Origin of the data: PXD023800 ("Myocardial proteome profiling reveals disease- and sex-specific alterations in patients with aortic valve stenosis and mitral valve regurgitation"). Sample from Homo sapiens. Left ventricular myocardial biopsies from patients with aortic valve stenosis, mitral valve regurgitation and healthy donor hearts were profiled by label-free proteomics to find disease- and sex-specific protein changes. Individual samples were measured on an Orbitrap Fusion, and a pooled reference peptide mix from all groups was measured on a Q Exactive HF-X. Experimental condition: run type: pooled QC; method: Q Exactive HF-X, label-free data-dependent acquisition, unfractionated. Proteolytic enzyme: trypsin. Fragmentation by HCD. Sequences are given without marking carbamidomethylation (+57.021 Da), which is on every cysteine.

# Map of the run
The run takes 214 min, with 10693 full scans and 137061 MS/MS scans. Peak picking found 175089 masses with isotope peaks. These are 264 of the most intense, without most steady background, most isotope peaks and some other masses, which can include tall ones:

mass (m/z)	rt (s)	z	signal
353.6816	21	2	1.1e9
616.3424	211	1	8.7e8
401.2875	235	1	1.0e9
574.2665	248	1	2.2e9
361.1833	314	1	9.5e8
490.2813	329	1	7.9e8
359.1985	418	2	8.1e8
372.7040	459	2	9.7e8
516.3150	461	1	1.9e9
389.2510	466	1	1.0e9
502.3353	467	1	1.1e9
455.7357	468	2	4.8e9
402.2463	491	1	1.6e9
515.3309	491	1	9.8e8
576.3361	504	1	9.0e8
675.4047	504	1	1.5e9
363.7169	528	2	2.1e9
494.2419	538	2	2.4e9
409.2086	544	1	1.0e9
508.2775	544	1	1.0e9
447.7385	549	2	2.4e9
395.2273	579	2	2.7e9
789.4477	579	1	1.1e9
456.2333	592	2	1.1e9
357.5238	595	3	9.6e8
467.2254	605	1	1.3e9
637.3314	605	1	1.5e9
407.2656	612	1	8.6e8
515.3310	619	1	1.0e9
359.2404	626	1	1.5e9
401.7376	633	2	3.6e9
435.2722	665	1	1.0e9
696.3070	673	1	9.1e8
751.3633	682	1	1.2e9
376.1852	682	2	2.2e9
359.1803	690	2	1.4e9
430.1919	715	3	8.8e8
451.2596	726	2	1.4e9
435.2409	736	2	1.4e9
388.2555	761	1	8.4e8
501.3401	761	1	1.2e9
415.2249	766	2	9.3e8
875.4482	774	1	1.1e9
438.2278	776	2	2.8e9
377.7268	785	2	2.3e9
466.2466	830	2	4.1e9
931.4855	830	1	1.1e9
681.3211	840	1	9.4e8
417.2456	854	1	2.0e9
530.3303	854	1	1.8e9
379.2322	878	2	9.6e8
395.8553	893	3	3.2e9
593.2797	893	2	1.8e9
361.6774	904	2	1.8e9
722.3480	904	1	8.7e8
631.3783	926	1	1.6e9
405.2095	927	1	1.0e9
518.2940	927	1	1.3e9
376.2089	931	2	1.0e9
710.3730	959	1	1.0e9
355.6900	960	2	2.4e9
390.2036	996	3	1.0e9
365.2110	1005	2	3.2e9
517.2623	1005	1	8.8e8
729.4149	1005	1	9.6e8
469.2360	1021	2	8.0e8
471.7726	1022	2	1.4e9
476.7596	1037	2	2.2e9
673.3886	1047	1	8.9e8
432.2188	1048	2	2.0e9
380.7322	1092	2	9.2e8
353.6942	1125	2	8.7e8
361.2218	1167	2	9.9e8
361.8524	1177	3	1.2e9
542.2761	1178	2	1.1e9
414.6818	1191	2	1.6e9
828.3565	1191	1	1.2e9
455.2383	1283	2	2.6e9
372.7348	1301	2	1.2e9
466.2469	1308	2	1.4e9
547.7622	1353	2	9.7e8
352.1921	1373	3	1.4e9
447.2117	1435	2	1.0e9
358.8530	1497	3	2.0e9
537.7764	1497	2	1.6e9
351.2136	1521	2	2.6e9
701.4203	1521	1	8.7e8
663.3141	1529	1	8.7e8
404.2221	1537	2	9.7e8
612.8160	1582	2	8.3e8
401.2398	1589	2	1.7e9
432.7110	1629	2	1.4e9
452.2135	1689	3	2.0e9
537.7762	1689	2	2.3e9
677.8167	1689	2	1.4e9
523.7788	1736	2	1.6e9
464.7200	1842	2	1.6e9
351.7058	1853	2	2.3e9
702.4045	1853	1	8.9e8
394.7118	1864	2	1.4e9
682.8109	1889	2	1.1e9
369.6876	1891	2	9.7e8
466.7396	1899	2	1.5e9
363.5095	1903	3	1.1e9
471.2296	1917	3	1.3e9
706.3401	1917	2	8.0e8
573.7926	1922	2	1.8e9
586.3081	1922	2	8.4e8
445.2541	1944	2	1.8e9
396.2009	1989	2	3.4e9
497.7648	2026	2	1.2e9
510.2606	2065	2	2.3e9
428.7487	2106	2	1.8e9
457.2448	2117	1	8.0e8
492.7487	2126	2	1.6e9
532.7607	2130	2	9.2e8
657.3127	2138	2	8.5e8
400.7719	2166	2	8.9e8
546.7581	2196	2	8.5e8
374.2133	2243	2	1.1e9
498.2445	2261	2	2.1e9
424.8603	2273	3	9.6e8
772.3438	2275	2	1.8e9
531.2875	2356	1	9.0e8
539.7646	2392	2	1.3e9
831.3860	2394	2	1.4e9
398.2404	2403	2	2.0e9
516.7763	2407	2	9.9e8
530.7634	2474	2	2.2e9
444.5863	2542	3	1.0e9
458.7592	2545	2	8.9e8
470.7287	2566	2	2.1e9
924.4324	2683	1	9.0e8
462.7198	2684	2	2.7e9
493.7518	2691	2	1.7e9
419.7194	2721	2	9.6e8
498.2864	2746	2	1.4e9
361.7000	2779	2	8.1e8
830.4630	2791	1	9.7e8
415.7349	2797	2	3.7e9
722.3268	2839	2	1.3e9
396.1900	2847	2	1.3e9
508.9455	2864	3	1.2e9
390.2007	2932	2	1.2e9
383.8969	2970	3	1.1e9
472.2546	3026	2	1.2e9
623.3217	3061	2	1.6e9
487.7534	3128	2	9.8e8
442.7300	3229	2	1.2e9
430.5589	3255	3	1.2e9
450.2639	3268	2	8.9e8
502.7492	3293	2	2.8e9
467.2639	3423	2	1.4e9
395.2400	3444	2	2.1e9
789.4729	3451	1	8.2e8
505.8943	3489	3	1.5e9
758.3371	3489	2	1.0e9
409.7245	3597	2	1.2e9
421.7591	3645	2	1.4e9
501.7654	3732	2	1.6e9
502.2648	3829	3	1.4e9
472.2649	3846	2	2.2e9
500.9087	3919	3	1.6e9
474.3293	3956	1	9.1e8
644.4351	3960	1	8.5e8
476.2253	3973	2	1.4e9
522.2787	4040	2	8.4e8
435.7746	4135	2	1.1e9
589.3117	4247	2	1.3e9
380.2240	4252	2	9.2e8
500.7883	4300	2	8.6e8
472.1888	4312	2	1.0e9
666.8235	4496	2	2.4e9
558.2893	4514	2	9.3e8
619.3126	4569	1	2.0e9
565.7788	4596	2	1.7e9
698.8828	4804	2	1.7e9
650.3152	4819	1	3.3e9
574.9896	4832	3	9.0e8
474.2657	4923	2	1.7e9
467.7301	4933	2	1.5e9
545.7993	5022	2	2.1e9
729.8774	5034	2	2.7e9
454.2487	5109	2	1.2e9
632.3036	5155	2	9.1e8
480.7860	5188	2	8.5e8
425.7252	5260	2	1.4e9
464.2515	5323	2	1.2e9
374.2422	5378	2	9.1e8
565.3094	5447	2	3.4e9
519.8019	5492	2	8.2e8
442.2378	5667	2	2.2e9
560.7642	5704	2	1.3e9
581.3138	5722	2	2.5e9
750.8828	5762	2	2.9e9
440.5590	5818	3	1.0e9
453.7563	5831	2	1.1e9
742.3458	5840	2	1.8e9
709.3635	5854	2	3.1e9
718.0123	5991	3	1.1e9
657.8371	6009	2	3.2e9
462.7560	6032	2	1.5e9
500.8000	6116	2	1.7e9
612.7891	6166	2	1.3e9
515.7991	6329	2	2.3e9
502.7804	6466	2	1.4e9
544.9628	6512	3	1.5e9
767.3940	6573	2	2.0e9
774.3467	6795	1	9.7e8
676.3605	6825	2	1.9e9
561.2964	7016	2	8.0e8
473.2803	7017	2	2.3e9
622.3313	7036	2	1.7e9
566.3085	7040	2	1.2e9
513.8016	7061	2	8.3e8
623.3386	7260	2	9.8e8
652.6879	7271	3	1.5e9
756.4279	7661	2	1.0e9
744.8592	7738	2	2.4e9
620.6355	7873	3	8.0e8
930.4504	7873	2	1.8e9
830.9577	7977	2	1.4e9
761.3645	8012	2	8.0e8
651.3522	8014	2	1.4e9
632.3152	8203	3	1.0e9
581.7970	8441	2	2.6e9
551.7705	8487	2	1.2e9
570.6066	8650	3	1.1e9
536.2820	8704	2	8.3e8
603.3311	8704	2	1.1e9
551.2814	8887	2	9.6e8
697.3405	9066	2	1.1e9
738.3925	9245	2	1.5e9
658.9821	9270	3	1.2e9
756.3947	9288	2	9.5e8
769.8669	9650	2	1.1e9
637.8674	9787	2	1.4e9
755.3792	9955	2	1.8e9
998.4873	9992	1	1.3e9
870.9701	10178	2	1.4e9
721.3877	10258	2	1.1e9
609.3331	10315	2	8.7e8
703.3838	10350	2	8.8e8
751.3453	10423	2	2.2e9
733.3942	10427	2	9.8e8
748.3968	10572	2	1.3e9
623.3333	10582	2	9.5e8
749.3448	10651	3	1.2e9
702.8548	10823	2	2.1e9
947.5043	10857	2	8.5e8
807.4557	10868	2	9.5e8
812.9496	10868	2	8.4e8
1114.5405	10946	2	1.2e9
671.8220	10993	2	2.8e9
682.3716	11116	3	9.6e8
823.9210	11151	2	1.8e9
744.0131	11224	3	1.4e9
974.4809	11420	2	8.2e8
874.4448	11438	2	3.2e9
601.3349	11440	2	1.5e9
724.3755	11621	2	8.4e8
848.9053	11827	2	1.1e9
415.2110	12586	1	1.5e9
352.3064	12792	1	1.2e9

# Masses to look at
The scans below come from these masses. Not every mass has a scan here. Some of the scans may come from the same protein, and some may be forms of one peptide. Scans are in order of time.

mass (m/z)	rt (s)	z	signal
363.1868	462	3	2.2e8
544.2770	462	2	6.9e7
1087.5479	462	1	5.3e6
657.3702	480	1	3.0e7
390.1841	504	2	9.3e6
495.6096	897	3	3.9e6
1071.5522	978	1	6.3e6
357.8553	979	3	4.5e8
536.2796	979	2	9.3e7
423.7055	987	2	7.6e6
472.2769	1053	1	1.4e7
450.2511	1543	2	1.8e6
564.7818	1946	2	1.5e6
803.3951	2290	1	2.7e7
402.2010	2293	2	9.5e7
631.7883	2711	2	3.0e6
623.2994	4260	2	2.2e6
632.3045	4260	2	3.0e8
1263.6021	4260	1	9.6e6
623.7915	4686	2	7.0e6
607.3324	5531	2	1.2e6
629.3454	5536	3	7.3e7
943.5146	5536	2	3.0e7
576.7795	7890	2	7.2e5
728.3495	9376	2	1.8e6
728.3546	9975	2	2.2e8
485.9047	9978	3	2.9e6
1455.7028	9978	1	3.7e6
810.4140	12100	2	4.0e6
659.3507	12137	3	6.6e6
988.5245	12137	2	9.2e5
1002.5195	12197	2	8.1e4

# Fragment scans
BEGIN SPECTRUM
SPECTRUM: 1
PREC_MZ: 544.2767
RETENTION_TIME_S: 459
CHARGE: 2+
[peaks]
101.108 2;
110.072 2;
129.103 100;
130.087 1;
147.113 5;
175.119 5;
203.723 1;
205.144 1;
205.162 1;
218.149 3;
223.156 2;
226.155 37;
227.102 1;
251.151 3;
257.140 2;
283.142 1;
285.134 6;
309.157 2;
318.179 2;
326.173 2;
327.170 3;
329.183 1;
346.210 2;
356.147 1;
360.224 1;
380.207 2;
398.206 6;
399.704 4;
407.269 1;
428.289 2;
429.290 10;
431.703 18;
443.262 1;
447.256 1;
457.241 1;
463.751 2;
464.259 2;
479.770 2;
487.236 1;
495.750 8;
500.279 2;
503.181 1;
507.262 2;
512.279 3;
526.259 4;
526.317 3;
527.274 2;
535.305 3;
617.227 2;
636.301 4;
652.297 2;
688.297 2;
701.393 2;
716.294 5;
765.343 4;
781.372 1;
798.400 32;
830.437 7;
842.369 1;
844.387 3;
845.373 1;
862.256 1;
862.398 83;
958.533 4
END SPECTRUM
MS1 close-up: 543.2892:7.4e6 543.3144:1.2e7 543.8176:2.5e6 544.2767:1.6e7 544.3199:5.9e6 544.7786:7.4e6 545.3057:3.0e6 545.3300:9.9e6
Rank 1: PKPEEM(ox)NVK, 0.99
What each peak is: {"129.103": "y1-H2O", "862.398": "y7", "226.155": "b2", "798.400": "y7-CH4SO", "431.703": "y7^2+", "495.750": "y8^2+", "716.294": "PEEM(ox)NV internal", "147.113": "y1", "765.343": "y6", "636.301": "y5", "399.704": "y7-CH4SO^2+", "512.279": "precursor-CH4SO^2+", "844.387": "y7-H2O", "507.262": "y4", "463.751": "y8-CH4SO^2+", "617.227": "PEEM(ox)N internal", "101.108": "K immonium", "845.373": "y7-NH3", "130.087": "y1-NH3", "503.181": "PEEM(ox) internal", "360.224": "y3", "443.262": "y4-CH4SO", "356.147": "PEE internal", "487.236": "y8-NH3^2+", "842.369": "b7"}

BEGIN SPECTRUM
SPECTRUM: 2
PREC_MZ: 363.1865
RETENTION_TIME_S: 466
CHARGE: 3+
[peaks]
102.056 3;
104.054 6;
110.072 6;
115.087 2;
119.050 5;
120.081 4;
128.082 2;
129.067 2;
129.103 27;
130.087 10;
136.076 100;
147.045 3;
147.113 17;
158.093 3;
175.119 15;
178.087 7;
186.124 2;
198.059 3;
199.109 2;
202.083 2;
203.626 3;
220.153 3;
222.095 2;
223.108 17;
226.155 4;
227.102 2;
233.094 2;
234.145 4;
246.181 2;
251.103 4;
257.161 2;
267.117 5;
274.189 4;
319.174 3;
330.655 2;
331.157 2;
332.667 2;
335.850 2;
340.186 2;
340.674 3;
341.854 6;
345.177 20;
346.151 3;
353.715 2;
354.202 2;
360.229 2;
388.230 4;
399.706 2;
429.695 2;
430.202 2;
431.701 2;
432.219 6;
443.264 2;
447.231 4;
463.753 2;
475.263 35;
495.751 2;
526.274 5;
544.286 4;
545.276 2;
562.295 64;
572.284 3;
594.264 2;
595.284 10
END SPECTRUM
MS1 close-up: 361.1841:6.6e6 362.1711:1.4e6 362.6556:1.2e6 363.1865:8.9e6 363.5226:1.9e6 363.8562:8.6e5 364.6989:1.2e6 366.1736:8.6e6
Same neutral mass as scan 1, in a different charge state and at about the same time. Recurring here: that scan's b2, y1, y7^2+ and y8^2+.
Rank 1: PKPEEM(ox)NVK, 0.65
What each peak is: {"129.103": "y1-H2O", "147.113": "y1", "130.087": "y1-NH3", "104.054": "M immonium", "341.854": "precursor-CH4SO^3+", "226.155": "b2", "102.056": "E immonium", "443.264": "y4-CH4SO", "399.706": "y7-CH4SO^2+", "463.753": "y8-CH4SO^2+", "495.751": "y8^2+", "431.701": "y7^2+", "246.181": "y2"}

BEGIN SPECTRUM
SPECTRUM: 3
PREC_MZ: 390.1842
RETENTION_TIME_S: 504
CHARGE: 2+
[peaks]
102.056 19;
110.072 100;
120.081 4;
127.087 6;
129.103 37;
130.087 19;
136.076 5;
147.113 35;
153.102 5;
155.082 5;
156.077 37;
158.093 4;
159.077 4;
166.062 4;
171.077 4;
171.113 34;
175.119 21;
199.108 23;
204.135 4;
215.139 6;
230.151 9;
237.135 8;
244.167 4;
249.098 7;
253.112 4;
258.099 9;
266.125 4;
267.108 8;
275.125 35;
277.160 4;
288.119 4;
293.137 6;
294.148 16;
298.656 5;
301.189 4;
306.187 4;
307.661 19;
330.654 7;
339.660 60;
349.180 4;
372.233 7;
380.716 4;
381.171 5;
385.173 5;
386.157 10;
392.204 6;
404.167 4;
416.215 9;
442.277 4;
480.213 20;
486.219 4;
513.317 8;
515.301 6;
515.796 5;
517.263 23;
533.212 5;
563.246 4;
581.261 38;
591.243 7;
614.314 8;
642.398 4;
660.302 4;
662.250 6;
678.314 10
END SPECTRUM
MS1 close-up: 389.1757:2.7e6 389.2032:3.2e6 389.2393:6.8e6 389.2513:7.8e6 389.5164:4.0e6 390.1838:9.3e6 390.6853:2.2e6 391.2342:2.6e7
Rank 1: TPTGEM(ox)K, 0.99
What each peak is: {"339.660": "y6^2+", "581.261": "y5", "129.103": "y1-H2O", "147.113": "y1", "171.113": "a2", "517.263": "y5-CH4SO", "199.108": "b2", "480.213": "y4", "130.087": "y1-NH3", "102.056": "E immonium", "307.661": "y6-CH4SO^2+", "294.148": "y2", "678.314": "y6", "416.215": "y4-CH4SO", "230.151": "y2-CH4SO", "614.314": "y6-CH4SO", "330.654": "y6-H2O^2+", "385.173": "PTGE internal", "486.219": "b5", "288.119": "TGE internal", "660.302": "y6-H2O", "563.246": "y5-H2O"}

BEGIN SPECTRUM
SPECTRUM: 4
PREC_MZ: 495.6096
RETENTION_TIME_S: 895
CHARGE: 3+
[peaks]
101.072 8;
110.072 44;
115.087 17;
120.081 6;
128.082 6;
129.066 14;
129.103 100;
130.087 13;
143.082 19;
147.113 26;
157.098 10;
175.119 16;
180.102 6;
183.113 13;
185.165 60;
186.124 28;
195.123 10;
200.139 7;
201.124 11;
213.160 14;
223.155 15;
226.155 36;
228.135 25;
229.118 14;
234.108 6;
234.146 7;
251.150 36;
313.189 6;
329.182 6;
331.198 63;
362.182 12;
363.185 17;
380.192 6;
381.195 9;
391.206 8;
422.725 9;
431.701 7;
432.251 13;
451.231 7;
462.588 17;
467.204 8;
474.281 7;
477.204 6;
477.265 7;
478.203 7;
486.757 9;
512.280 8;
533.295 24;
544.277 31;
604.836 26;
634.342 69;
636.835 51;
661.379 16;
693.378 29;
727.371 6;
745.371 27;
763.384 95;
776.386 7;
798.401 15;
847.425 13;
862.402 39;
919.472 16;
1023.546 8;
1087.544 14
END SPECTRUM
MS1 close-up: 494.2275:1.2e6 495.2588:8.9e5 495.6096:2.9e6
Against scan 1, this peptide measures about 397.27 Da heavier. Recurring here: scan 1's y1, y7 and y7^2+.
Rank 1: VLGKPKPEEM(ox)NVK, 0.90
What each peak is: {"129.103": "y1-H2O", "185.165": "a2", "636.835": "y11^2+", "862.402": "y7", "544.277": "y9^2+", "693.378": "y12^2+", "604.836": "y11-CH4SO^2+", "147.113": "y1", "462.588": "y12^3+", "661.379": "y12-CH4SO^2+", "798.401": "y7-CH4SO", "213.160": "b2", "1087.544": "y9", "130.087": "y1-NH3", "512.280": "y9-CH4SO^2+", "1023.546": "y9-CH4SO", "431.701": "y7^2+", "474.281": "precursor-CH4SO^3+"}
Likely interfering peptide: AGVETTTPSK (2+), giving b2 129.066, b3 228.135, y2 234.146, y3 331.198, y5 533.295, y6 634.342, y7 763.384, y9 919.472

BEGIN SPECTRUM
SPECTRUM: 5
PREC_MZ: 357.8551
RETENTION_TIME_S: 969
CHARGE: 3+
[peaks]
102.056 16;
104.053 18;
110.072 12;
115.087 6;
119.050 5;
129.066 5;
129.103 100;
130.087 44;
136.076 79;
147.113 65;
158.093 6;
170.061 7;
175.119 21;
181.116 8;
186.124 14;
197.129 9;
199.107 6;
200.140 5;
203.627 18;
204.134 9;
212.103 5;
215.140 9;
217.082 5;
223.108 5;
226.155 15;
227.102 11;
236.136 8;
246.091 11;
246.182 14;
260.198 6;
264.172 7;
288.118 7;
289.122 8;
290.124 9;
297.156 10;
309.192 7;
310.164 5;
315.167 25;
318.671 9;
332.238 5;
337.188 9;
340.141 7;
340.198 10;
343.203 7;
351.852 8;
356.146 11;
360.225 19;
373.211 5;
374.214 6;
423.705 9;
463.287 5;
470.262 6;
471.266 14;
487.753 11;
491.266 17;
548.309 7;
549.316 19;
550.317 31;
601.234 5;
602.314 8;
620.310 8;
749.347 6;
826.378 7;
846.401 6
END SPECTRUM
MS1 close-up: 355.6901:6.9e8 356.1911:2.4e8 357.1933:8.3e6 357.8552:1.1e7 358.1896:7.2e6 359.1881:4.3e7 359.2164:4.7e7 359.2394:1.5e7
Relative to scan 1, the neutral mass is about 16.00 Da lighter. Recurring here: that scan's b2, y1 and y3. Shifted by that mass: scan 1's b7 to 826.378, y4 to 491.266, y5 to 620.310, y6 to 749.347, y7 to 846.401.
Rank 1: PKPEEMNVK, 0.99
What each peak is: {"129.103": "y1-H2O", "147.113": "y1", "130.087": "y1-NH3", "360.225": "y3", "104.053": "M immonium", "491.266": "y4", "102.056": "E immonium", "226.155": "b2", "246.182": "y2", "356.146": "PEE internal", "487.753": "y8^2+", "423.705": "y7^2+", "351.852": "precursor-H2O^3+", "620.310": "y5", "826.378": "b7", "846.401": "y7", "749.347": "y6", "601.234": "PEEMN internal"}

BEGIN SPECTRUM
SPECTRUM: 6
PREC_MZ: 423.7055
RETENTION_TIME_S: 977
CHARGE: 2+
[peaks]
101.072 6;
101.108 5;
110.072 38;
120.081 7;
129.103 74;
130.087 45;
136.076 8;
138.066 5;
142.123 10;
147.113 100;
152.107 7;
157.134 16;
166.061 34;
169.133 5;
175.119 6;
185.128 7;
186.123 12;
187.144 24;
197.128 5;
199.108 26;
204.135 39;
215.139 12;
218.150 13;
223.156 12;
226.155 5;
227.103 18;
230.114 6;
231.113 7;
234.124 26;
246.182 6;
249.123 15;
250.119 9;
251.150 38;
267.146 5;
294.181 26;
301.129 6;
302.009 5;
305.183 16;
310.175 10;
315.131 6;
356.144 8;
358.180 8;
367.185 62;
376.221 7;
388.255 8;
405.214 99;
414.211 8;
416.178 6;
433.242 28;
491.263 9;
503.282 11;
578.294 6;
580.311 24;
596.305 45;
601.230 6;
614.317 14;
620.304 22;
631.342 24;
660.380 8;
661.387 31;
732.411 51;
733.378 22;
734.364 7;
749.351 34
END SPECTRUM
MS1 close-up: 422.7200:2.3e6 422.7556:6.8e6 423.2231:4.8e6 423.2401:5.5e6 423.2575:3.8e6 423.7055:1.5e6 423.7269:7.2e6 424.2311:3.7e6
Relative to scan 5, the neutral mass is about 225.15 Da lighter. The peaks in common include that scan's y1, y2, y4, y5 and y6. Shifted by that mass: scan 5's b7 to 601.230 (b5 here).
Rank 1: PEEMNVK, 0.95
What each peak is: {"147.113": "y1", "129.103": "y1-H2O", "130.087": "y1-NH3", "749.351": "y6", "199.108": "a2", "620.304": "y5", "227.103": "b2", "491.263": "y4", "356.144": "b3", "246.182": "y2", "601.230": "b5", "101.108": "K immonium"}

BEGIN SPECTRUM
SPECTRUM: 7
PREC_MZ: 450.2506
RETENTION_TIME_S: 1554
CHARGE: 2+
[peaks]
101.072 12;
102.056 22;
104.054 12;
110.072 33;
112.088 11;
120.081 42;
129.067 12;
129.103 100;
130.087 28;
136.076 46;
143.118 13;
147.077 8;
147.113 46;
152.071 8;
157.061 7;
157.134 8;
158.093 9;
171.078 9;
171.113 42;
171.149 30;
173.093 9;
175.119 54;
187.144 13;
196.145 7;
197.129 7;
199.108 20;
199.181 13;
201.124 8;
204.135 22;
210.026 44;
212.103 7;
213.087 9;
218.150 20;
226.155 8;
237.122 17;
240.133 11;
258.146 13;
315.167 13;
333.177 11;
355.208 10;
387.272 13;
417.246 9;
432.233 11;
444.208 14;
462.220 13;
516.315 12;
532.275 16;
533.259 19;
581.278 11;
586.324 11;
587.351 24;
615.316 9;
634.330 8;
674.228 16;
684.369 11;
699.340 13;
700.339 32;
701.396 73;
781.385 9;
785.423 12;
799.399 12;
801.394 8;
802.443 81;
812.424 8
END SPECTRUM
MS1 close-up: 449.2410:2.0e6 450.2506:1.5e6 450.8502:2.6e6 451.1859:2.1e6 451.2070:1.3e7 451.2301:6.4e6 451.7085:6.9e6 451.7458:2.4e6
Rank 1: PTNAEVLR, 0.99
What each peak is: {"802.443": "y7", "701.396": "y6", "175.119": "y1", "171.113": "a2", "587.351": "y5", "102.056": "E immonium", "199.108": "b2", "387.272": "y3", "785.423": "y7-NH3", "516.315": "y4", "684.369": "y6-NH3", "112.088": "R-NH3 immonium", "158.093": "y1-NH3"}

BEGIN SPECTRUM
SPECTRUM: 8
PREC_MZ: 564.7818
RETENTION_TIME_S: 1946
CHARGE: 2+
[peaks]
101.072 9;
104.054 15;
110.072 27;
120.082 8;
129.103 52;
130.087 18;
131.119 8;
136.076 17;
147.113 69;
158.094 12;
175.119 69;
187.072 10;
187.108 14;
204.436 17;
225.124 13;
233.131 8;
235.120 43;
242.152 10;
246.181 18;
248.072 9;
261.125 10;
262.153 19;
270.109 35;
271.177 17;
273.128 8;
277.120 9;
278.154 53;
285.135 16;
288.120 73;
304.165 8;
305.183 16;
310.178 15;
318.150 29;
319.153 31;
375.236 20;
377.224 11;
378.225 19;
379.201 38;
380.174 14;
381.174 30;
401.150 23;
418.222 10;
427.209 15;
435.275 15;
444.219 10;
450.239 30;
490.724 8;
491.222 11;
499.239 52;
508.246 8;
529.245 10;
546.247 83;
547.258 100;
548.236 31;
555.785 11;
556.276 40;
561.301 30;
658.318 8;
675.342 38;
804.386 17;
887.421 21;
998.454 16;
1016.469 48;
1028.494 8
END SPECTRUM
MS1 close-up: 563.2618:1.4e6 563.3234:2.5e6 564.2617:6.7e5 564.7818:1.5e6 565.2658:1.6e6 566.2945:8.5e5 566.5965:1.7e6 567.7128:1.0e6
Rank 1: none found

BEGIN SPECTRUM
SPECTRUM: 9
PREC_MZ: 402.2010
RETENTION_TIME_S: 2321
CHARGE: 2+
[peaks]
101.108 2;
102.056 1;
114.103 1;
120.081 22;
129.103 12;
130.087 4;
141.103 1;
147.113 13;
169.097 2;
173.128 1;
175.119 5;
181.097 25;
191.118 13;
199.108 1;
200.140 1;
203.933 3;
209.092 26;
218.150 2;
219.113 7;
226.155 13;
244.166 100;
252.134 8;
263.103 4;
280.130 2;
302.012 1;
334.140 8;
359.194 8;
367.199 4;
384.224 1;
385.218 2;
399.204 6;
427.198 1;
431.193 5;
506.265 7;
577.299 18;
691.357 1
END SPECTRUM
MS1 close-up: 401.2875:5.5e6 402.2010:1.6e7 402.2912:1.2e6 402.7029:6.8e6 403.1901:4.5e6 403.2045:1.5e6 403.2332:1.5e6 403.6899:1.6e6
Rank 1: EPAFDPK, 0.99
What each peak is: {"244.166": "y2", "209.092": "b2-H2O", "120.081": "F immonium", "577.299": "y5", "147.113": "y1", "191.118": "AF-CO internal", "226.155": "y2-H2O", "129.103": "y1-H2O", "359.194": "y3", "334.140": "AFD internal", "506.265": "y4", "219.113": "AF internal", "431.193": "PAFD internal", "263.103": "FD internal", "130.087": "y1-NH3", "101.108": "K immonium", "169.097": "PA internal", "280.130": "b3-H2O", "199.108": "a2", "427.198": "b4-H2O", "102.056": "a1", "141.103": "PA-CO internal"}

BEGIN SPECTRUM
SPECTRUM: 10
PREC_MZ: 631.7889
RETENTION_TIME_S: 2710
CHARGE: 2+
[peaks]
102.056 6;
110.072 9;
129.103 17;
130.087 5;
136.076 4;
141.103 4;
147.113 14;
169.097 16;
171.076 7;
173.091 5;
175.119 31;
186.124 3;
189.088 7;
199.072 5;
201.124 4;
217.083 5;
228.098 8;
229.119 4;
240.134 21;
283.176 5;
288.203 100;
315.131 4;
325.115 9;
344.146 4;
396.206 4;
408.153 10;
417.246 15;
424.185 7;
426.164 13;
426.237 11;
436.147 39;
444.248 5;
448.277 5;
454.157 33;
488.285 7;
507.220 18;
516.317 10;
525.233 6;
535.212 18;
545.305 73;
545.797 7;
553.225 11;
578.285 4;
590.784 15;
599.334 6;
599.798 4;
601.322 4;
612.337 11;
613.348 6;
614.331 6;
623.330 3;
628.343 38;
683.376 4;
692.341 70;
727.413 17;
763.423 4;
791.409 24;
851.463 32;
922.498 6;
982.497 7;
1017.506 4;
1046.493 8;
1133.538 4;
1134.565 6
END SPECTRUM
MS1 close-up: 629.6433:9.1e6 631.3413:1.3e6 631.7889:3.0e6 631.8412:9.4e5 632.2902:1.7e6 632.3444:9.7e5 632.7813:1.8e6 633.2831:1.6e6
Rank 1: ESN(-nh3)GTVM(ox)GAELR, 0.70
What each peak is: {"288.203": "y2", "545.305": "y5", "692.341": "y6", "628.343": "y6-CH4SO", "454.157": "b5-H2O", "175.119": "y1", "791.409": "y7", "727.413": "y7-CH4SO", "417.246": "y3", "553.225": "b6-H2O", "1046.493": "y10", "488.285": "y4", "189.088": "a2", "982.497": "y10-CH4SO", "102.056": "a1", "199.072": "b2-H2O", "217.083": "b2", "396.206": "y7^2+", "201.124": "TV internal"}

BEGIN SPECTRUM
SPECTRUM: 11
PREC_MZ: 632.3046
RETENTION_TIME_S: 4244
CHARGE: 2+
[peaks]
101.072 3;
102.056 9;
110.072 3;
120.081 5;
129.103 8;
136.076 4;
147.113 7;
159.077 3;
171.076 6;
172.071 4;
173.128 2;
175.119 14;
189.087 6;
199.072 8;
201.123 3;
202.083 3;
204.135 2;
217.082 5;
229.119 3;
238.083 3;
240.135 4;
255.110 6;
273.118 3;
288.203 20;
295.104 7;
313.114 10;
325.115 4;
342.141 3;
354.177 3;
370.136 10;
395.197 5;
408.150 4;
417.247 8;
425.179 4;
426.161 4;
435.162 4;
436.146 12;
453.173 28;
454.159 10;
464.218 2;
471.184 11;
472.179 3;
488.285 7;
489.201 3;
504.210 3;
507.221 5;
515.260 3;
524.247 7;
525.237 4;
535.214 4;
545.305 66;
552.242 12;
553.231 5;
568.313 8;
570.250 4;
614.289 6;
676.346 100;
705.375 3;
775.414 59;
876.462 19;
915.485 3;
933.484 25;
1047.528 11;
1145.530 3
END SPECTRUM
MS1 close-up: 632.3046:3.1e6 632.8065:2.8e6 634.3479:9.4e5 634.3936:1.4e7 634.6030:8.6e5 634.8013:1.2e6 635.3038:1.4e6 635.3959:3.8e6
Rank 1: ESNGTVMGAELR, 0.99
What each peak is: {"676.346": "y6", "545.305": "y5", "775.414": "y7", "933.484": "y9", "288.203": "y2", "876.462": "y8", "175.119": "y1", "471.184": "b5-H2O", "1047.528": "y10", "313.114": "b3-H2O", "370.136": "b4-H2O", "102.056": "a1", "199.072": "b2-H2O", "417.247": "y3", "488.285": "y4", "189.087": "a2", "255.110": "NGT-H2O internal", "217.082": "b2", "570.250": "b6-H2O", "172.071": "NG internal", "273.118": "NGT internal", "159.077": "GT internal", "515.260": "y10-H2O^2+", "202.083": "SN internal", "201.123": "TV internal", "173.128": "TV-CO internal"}

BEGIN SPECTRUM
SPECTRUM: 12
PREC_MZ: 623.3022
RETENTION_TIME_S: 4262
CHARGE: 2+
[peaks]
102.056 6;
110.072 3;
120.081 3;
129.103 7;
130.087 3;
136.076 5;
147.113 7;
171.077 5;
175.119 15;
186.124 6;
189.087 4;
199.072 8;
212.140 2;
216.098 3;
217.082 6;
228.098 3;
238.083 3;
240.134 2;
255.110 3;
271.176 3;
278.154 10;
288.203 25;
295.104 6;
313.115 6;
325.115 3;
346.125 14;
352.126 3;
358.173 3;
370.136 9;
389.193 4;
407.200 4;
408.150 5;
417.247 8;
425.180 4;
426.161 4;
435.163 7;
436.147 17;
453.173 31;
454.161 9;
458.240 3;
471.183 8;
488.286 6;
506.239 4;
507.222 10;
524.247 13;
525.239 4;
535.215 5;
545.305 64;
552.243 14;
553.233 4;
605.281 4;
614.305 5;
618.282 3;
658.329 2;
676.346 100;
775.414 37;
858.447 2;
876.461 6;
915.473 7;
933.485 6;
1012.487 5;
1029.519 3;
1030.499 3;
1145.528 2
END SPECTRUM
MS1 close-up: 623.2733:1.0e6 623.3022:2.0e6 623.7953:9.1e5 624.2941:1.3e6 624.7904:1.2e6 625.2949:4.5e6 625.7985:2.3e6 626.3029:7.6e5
Rank 1: ES(-h2o)NGTVMGAELR, 0.30 or E(-h2o)SNGTVMGAELR, 0.20
The fragments leave the site open.
What each peak is for the first candidate: {"676.346": "y6", "545.305": "y5", "775.414": "y7", "453.173": "b5-H2O", "288.203": "y2", "175.119": "y1", "552.243": "b6-H2O", "454.161": "b5-NH3", "370.136": "b4", "417.247": "y3", "199.072": "b2", "471.183": "b5", "915.473": "y9-H2O", "933.485": "y9", "488.286": "y4", "876.461": "y8", "295.104": "b3-H2O", "102.056": "a1", "313.115": "b3", "171.077": "a2", "458.240": "y9-H2O^2+", "1030.499": "y10-NH3", "271.176": "y2-NH3", "352.126": "b4-H2O", "1029.519": "y10-H2O", "658.329": "y6-H2O", "858.447": "y8-H2O"}

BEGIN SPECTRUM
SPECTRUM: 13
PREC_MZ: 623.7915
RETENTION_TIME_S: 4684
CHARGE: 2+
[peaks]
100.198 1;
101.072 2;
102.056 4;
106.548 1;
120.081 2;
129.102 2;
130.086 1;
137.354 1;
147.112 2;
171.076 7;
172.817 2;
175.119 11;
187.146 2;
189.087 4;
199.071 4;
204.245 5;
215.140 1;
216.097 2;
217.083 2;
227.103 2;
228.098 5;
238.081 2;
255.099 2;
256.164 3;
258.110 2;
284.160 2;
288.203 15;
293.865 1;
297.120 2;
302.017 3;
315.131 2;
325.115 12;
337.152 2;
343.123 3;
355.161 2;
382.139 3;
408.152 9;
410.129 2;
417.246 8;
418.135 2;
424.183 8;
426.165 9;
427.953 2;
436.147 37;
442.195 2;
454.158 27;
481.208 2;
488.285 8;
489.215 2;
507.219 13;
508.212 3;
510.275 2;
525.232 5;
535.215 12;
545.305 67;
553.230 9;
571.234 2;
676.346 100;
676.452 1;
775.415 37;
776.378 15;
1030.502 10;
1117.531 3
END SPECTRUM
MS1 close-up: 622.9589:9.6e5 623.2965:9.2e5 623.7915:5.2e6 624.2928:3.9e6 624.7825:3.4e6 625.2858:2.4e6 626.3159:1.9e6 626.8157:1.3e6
Relative to scan 11, the neutral mass is about 17.03 Da lighter. Recurring here: that scan's b2, y1, y2, y3, y4, y5, y6 and y7. Moved by the same mass: scan 11's y10 to 1030.502.
Rank 1: ESN(-nh3)GTVMGAELR, 0.70
What each peak is: {"676.346": "y6", "545.305": "y5", "775.415": "y7", "454.158": "b5-H2O", "288.203": "y2", "175.119": "y1", "1030.502": "y10", "553.230": "b6-H2O", "488.285": "y4", "417.246": "y3", "189.087": "a2", "102.056": "a1", "199.071": "b2-H2O", "1117.531": "y11", "343.123": "SN(-nh3)GT internal", "258.110": "GAE internal", "217.083": "b2", "355.161": "N(-nh3)GTV internal", "571.234": "b6"}

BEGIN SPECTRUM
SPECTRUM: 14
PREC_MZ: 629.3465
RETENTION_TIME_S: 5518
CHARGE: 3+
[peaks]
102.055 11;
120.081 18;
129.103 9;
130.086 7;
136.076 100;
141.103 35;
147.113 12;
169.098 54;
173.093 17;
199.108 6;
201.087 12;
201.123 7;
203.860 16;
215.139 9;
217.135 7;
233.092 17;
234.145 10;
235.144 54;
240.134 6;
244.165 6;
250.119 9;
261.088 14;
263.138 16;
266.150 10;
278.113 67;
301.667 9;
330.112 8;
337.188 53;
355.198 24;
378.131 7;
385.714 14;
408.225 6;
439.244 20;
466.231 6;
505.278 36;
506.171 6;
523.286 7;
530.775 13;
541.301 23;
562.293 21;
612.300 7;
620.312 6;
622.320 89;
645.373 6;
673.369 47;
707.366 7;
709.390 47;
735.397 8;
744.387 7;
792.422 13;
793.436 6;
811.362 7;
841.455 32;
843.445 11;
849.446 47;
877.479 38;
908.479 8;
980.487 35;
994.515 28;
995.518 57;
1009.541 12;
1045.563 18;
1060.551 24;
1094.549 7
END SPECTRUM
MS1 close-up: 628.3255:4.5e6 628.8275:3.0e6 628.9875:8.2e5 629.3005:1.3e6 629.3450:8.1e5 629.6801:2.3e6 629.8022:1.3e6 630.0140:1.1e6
Rank 1: PAPAPAPAPAPAPAPAPEAPK, 0.99
What each peak is: {"169.098": "b2", "337.188": "b4", "673.369": "b8", "709.390": "y7", "877.479": "y9", "505.278": "b6", "141.103": "a2", "841.455": "b10", "355.198": "y7^2+", "541.301": "y5", "439.244": "y9^2+", "1045.563": "y11", "1009.541": "b12", "147.113": "y1", "102.055": "E immonium", "266.150": "b3", "129.103": "y1-H2O", "523.286": "y11^2+", "130.086": "y1-NH3", "244.165": "y2", "645.373": "a8", "466.231": "PAPEA internal", "240.134": "APA internal"}

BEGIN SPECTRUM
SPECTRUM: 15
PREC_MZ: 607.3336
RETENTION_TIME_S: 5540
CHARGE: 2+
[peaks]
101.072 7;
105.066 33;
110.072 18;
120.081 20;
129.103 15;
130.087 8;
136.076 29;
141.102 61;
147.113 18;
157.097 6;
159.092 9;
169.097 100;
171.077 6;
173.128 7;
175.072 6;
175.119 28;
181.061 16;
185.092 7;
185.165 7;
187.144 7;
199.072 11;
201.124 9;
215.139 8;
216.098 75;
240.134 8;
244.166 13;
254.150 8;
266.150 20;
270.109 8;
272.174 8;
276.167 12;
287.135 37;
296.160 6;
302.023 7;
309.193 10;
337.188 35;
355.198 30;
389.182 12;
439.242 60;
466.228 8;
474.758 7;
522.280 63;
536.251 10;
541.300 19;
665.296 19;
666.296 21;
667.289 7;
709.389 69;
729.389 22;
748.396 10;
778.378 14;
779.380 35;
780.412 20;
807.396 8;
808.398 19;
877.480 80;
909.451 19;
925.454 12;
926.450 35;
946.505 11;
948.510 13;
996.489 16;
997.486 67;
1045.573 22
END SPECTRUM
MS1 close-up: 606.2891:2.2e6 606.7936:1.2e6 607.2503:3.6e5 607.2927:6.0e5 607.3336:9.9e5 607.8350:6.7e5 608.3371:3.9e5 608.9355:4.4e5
Relative to scan 14, the neutral mass is about 672.37 Da lighter. Shared peaks include that scan's y1, y2, y5, y7, y7^2+, y9, y9^2+ and y11.
Rank 1: PAPAPAPAPEAPK, 0.99
What each peak is: {"169.097": "b2", "877.480": "y9", "709.389": "y7", "141.102": "a2", "439.242": "y9^2+", "337.188": "b4", "355.198": "y7^2+", "1045.573": "y11", "266.150": "b3", "541.300": "y5", "147.113": "y1", "129.103": "y1-H2O", "948.510": "y10", "244.166": "y2", "309.193": "a4", "466.228": "PAPEA internal", "240.134": "APA internal", "130.087": "y1-NH3", "474.758": "y10^2+"}

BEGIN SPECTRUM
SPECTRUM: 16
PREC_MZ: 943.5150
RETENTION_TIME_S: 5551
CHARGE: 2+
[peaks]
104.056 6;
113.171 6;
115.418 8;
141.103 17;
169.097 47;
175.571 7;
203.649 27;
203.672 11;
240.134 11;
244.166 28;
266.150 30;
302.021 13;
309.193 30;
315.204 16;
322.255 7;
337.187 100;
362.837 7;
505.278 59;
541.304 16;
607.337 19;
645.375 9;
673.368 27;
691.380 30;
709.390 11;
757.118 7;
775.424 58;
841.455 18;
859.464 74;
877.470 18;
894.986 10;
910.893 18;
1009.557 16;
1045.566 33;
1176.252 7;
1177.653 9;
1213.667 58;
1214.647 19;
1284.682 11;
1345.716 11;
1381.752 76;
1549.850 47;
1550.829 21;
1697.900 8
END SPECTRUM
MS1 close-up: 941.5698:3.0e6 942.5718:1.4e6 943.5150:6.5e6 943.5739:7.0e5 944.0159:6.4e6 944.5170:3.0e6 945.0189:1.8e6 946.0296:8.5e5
Same neutral mass as scan 14, at another charge. Recurring here: that scan's b8, b10, b12, y2, y5, y7, y9 and y11.
Rank 1: PAPAPAPAPAPAPAPAPEAPK, 0.99
What each peak is: {"337.187": "b4", "1381.752": "y15", "859.464": "y19^2+", "505.278": "b6", "1213.667": "y13", "775.424": "y17^2+", "169.097": "b2", "1549.850": "y17", "1045.566": "y11", "691.380": "y15^2+", "266.150": "b3", "309.193": "a4", "244.166": "y2", "673.368": "b8", "607.337": "y13^2+", "877.470": "y9", "841.455": "b10", "141.103": "a2", "315.204": "y3", "1009.557": "b12", "541.304": "y5", "709.390": "y7", "1345.716": "b16", "1284.682": "y14", "240.134": "APA internal", "894.986": "y20^2+", "1177.653": "b14", "645.375": "a8"}

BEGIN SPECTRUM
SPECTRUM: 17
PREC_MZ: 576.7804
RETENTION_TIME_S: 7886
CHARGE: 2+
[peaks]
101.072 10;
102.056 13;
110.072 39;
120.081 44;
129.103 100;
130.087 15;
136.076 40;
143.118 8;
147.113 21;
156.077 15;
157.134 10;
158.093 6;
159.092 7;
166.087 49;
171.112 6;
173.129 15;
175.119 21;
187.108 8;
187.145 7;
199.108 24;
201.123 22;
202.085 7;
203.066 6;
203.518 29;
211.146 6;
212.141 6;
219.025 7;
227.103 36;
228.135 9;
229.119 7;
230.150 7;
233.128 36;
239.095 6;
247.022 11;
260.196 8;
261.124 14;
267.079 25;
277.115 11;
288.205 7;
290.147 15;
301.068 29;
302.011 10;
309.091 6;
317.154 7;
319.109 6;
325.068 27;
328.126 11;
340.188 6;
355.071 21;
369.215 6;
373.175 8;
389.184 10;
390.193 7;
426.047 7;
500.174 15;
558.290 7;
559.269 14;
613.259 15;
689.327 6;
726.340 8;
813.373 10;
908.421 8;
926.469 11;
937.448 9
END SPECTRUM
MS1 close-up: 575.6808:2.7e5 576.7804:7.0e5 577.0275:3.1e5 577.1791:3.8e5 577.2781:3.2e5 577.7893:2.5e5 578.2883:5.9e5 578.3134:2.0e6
Rank 1: PELSLLGDGDH, 0.99
What each peak is: {"110.072": "H immonium", "227.103": "b2", "199.108": "a2", "500.174": "y5", "613.259": "y6", "156.077": "y1", "102.056": "E immonium", "926.469": "y9", "328.126": "y3", "813.373": "y8", "726.340": "y7", "340.188": "b3"}

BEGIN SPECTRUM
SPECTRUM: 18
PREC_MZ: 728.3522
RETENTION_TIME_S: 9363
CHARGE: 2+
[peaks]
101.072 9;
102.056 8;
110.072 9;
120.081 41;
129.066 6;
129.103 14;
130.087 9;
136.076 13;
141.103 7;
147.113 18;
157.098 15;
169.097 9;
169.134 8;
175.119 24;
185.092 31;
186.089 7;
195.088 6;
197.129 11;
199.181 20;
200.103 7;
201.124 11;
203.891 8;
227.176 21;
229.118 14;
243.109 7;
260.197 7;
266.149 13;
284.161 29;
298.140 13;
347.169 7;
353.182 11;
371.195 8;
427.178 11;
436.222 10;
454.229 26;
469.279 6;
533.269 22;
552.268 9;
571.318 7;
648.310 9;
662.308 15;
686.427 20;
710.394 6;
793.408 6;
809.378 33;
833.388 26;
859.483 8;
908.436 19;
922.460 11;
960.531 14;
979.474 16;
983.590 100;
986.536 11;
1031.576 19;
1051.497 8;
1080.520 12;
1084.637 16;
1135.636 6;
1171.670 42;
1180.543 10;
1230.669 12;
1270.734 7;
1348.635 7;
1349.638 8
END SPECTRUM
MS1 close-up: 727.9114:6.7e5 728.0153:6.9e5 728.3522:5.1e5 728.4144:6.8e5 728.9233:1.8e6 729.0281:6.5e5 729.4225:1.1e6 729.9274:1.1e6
Rank 1: IDFTADQIEEFK, 0.99
What each peak is: {"120.081": "F immonium", "908.436": "y7", "147.113": "y1", "979.474": "y8", "229.118": "b2", "129.103": "y1-H2O", "1080.520": "y9", "201.124": "a2", "101.072": "Q immonium", "130.087": "y1-NH3", "552.268": "y4", "102.056": "E immonium", "793.408": "y6"}
Likely interfering peptide: GHPDLQGQPAEEIFESVGDR (3+), giving y1 175.119, b2 195.088, y3 347.169, y5 533.269, b6 648.310, y6 662.308, y7 809.378, b8 833.388, y8 922.460, y10 1180.543, y12 1348.635

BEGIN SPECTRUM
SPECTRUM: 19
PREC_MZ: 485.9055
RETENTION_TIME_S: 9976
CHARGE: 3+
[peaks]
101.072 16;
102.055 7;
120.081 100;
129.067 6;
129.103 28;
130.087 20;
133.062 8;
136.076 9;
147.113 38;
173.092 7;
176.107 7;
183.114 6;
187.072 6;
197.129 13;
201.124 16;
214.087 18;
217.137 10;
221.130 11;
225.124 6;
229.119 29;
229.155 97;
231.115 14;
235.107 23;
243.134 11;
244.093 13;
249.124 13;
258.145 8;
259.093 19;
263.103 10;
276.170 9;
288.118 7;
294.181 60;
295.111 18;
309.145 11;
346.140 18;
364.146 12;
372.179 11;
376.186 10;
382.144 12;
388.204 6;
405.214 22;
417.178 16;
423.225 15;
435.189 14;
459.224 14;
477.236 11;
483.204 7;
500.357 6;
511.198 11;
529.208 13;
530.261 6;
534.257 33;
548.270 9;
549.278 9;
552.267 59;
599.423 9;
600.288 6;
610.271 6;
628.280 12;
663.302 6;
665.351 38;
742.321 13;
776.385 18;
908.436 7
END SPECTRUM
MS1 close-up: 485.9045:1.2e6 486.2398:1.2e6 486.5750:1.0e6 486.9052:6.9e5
Same neutral mass as scan 18, in a different charge state, but 10 min later. The peaks in common include scan 18's b2, y1, y4 and y7.
Rank 1: IDFTADQIEEFK, 0.99
What each peak is: {"120.081": "F immonium", "294.181": "y2", "552.267": "y4", "665.351": "y5", "147.113": "y1", "534.257": "y4-H2O", "229.119": "b2", "129.103": "y1-H2O", "235.107": "DF-CO internal", "405.214": "y3-H2O", "130.087": "y1-NH3", "259.093": "EE internal", "776.385": "y6-NH3", "201.124": "a2", "101.072": "Q immonium", "423.225": "y3", "231.115": "FT-H2O internal", "435.189": "DFTA internal", "459.224": "b4-H2O", "244.093": "DQ internal", "249.124": "FT internal", "372.179": "IEE internal", "477.236": "b4", "243.134": "IE internal", "221.130": "FT-CO internal", "263.103": "DF internal", "376.186": "b3", "276.170": "y2-H2O", "548.270": "b5", "908.436": "y7", "288.118": "TAD internal", "102.055": "E immonium", "173.092": "TA internal", "388.204": "y6-H2O^2+", "663.302": "b6", "187.072": "AD internal", "530.261": "b5-H2O", "225.124": "IE-H2O internal"}

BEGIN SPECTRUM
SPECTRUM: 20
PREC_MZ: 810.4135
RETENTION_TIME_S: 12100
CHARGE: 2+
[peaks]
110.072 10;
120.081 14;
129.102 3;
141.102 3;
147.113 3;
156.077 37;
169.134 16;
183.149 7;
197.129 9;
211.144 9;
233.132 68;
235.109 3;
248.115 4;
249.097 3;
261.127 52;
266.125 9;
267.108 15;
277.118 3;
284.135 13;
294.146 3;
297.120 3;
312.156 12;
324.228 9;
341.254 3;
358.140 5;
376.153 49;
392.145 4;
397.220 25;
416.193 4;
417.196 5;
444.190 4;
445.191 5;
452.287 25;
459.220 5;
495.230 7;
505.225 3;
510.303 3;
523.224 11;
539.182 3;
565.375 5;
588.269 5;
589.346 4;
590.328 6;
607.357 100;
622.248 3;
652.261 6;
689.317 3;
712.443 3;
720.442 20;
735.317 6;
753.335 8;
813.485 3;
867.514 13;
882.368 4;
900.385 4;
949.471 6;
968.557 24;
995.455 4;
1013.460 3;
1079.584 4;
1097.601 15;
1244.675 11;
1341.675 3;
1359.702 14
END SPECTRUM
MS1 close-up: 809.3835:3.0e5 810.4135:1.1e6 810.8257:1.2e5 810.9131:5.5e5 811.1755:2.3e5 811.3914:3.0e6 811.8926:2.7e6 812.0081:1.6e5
Rank 1: M(ox)LDFETFLPILQH, 0.99
What each peak is: {"607.357": "y5", "233.132": "a2", "261.127": "b2", "376.153": "b3", "156.077": "y1", "452.287": "PILQ internal", "397.220": "y3", "968.557": "y8", "720.442": "y6", "267.108": "y2-NH3", "1097.601": "y9", "120.081": "F immonium", "1359.702": "y11", "284.135": "y2", "867.514": "y7", "312.156": "b3-CH4SO", "523.224": "b4", "1244.675": "y10", "110.072": "H immonium", "266.125": "y2-H2O", "197.129": "b2-CH4SO", "211.144": "LP internal", "324.228": "LPI internal", "495.230": "a4", "183.149": "LP-CO internal", "949.471": "b8-CH4SO", "652.261": "b5", "590.328": "y5-NH3", "588.269": "b5-CH4SO", "358.140": "b3-H2O", "882.368": "b7-H2O", "1079.584": "y9-H2O", "900.385": "b7", "392.145": "DFE internal", "995.455": "b8-H2O", "1013.460": "b8", "277.118": "FE internal", "1341.675": "y11-H2O", "510.303": "y4", "689.317": "b6-CH4SO"}

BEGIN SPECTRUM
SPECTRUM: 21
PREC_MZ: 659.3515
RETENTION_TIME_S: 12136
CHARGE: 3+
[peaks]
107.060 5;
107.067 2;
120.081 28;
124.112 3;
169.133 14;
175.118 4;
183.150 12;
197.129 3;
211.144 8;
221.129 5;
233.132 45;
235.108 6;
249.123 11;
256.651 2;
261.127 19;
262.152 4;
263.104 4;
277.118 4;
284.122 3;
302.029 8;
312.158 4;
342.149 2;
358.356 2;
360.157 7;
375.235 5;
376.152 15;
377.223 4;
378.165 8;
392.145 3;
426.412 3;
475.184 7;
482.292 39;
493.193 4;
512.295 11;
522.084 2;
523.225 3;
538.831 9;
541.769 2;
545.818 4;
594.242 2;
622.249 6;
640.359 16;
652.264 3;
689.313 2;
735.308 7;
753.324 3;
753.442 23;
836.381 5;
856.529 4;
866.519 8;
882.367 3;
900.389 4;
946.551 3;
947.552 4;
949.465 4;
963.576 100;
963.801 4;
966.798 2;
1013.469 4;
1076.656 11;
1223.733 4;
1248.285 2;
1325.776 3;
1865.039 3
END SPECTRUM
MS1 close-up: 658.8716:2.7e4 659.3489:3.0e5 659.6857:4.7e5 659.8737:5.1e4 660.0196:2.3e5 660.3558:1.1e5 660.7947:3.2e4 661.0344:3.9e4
Relative to scan 20, this peptide measures about 356.22 Da heavier. Shared peaks include that scan's b2, b3, b4, b5, b7 and b8. Moved by the same mass: scan 20's y1 to 512.295 (y4 here), y2 to 640.359 (y5 here), y3 to 753.442 (y6 here), y4 to 866.519 (y7 here), y5 to 963.576 (y8 here).
Rank 1: M(ox)LDFETFLPILQHISR, 0.99
What each peak is: {"963.576": "y8", "233.132": "a2", "482.292": "y8^2+", "120.081": "F immonium", "753.442": "y6", "261.127": "b2", "640.359": "y5", "376.152": "b3", "183.150": "LP-CO internal", "512.295": "y4", "1076.656": "y9", "249.123": "TF internal", "538.831": "y9^2+", "866.519": "y7", "211.144": "LP internal", "378.165": "FET internal", "360.157": "FET-H2O internal", "735.308": "b6-H2O", "235.108": "DF-CO internal", "836.381": "b7-CH4SO", "221.129": "TF-CO internal", "375.235": "y3", "377.223": "y6^2+", "312.158": "b3-CH4SO", "1013.469": "b8", "949.465": "b8-CH4SO", "262.152": "y2", "175.118": "y1", "277.118": "FE internal", "263.104": "DF internal", "900.389": "b7", "1223.733": "y10", "493.193": "DFET internal", "882.367": "b7-H2O", "652.264": "b5", "392.145": "DFE internal", "946.551": "y8-NH3", "197.129": "b2-CH4SO", "523.225": "b4", "753.324": "b6", "689.313": "b6-CH4SO", "256.651": "y4^2+"}

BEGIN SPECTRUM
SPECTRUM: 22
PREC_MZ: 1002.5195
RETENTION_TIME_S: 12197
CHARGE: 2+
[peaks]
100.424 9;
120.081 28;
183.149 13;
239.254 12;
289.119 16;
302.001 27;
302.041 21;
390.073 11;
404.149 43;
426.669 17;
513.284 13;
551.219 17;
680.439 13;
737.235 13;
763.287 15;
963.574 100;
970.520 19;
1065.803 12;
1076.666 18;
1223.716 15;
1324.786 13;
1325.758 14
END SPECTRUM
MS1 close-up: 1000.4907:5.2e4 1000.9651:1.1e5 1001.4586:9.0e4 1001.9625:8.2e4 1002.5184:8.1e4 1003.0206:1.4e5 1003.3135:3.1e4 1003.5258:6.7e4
Rank 1: (fo)-M(ox)LDFETFLPILQHISR, 0.40
What each peak is: {"963.574": "y8", "404.149": "b3", "120.081": "F immonium", "970.520": "precursor-CH4SO^2+", "1076.666": "y9", "551.219": "b4", "289.119": "b2", "1223.716": "y10", "763.287": "b6-H2O", "1324.786": "y11"}

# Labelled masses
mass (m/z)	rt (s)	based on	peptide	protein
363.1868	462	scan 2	PKPEEM(ox)NVK (uncertain)	MYL4, if the peptide is right
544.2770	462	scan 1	PKPEEM(ox)NVK	MYL4
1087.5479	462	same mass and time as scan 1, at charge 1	PKPEEM(ox)NVK	MYL4
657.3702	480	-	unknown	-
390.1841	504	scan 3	TPTGEM(ox)K	MYL4
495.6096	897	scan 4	VLGKPKPEEM(ox)NVK	MYL4
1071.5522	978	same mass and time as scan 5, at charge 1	PKPEEMNVK	MYL4
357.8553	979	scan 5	PKPEEMNVK	MYL4
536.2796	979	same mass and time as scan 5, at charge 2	PKPEEMNVK	MYL4
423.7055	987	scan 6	PEEMNVK	MYL4
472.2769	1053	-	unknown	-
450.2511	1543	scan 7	PTNAEVLR	MYL4
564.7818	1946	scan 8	unknown	-
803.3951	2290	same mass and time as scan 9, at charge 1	EPAFDPK	MYL4
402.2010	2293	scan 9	EPAFDPK	MYL4
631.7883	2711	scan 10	ESN(-nh3)GTVM(ox)GAELR (uncertain)	MYL4, if the peptide is right
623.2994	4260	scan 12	ES(-h2o)NGTVMGAELR (only a guess)	MYL4, if the peptide is right
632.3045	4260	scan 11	ESNGTVMGAELR	MYL4
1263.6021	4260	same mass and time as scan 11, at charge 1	ESNGTVMGAELR	MYL4
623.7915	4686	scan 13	ESN(-nh3)GTVMGAELR (uncertain)	MYL4, if the peptide is right
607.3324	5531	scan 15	PAPAPAPAPEAPK	MYL4
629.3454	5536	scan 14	PAPAPAPAPAPAPAPAPEAPK	MYL4
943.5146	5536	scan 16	PAPAPAPAPAPAPAPAPEAPK	MYL4
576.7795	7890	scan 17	PELSLLGDGDH	IAH1
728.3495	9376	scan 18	IDFTADQIEEFK	MYL4
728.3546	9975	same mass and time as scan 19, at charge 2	IDFTADQIEEFK	MYL4
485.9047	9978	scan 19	IDFTADQIEEFK	MYL4
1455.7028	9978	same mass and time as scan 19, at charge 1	IDFTADQIEEFK	MYL4
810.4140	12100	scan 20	M(ox)LDFETFLPILQH	MYL4
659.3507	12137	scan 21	M(ox)LDFETFLPILQHISR	MYL4
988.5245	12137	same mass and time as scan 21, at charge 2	M(ox)LDFETFLPILQHISR	MYL4
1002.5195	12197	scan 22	(fo)-M(ox)LDFETFLPILQHISR (only a guess)	MYL4, if the peptide is right

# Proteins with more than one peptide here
- Scans 1, 3, 4, 5, 6, 7, 9, 11, 14, 15, 16, 18, 19, 20 and 21: 12 peptides of Myosin light chain 4 (MYL4, P12829). These scans cover residues 15-42, 46-57, 66-72, 89-125 and 145-156 of its 197 residues. Scans 2, 10, 12, 13 and 22 may belong here too.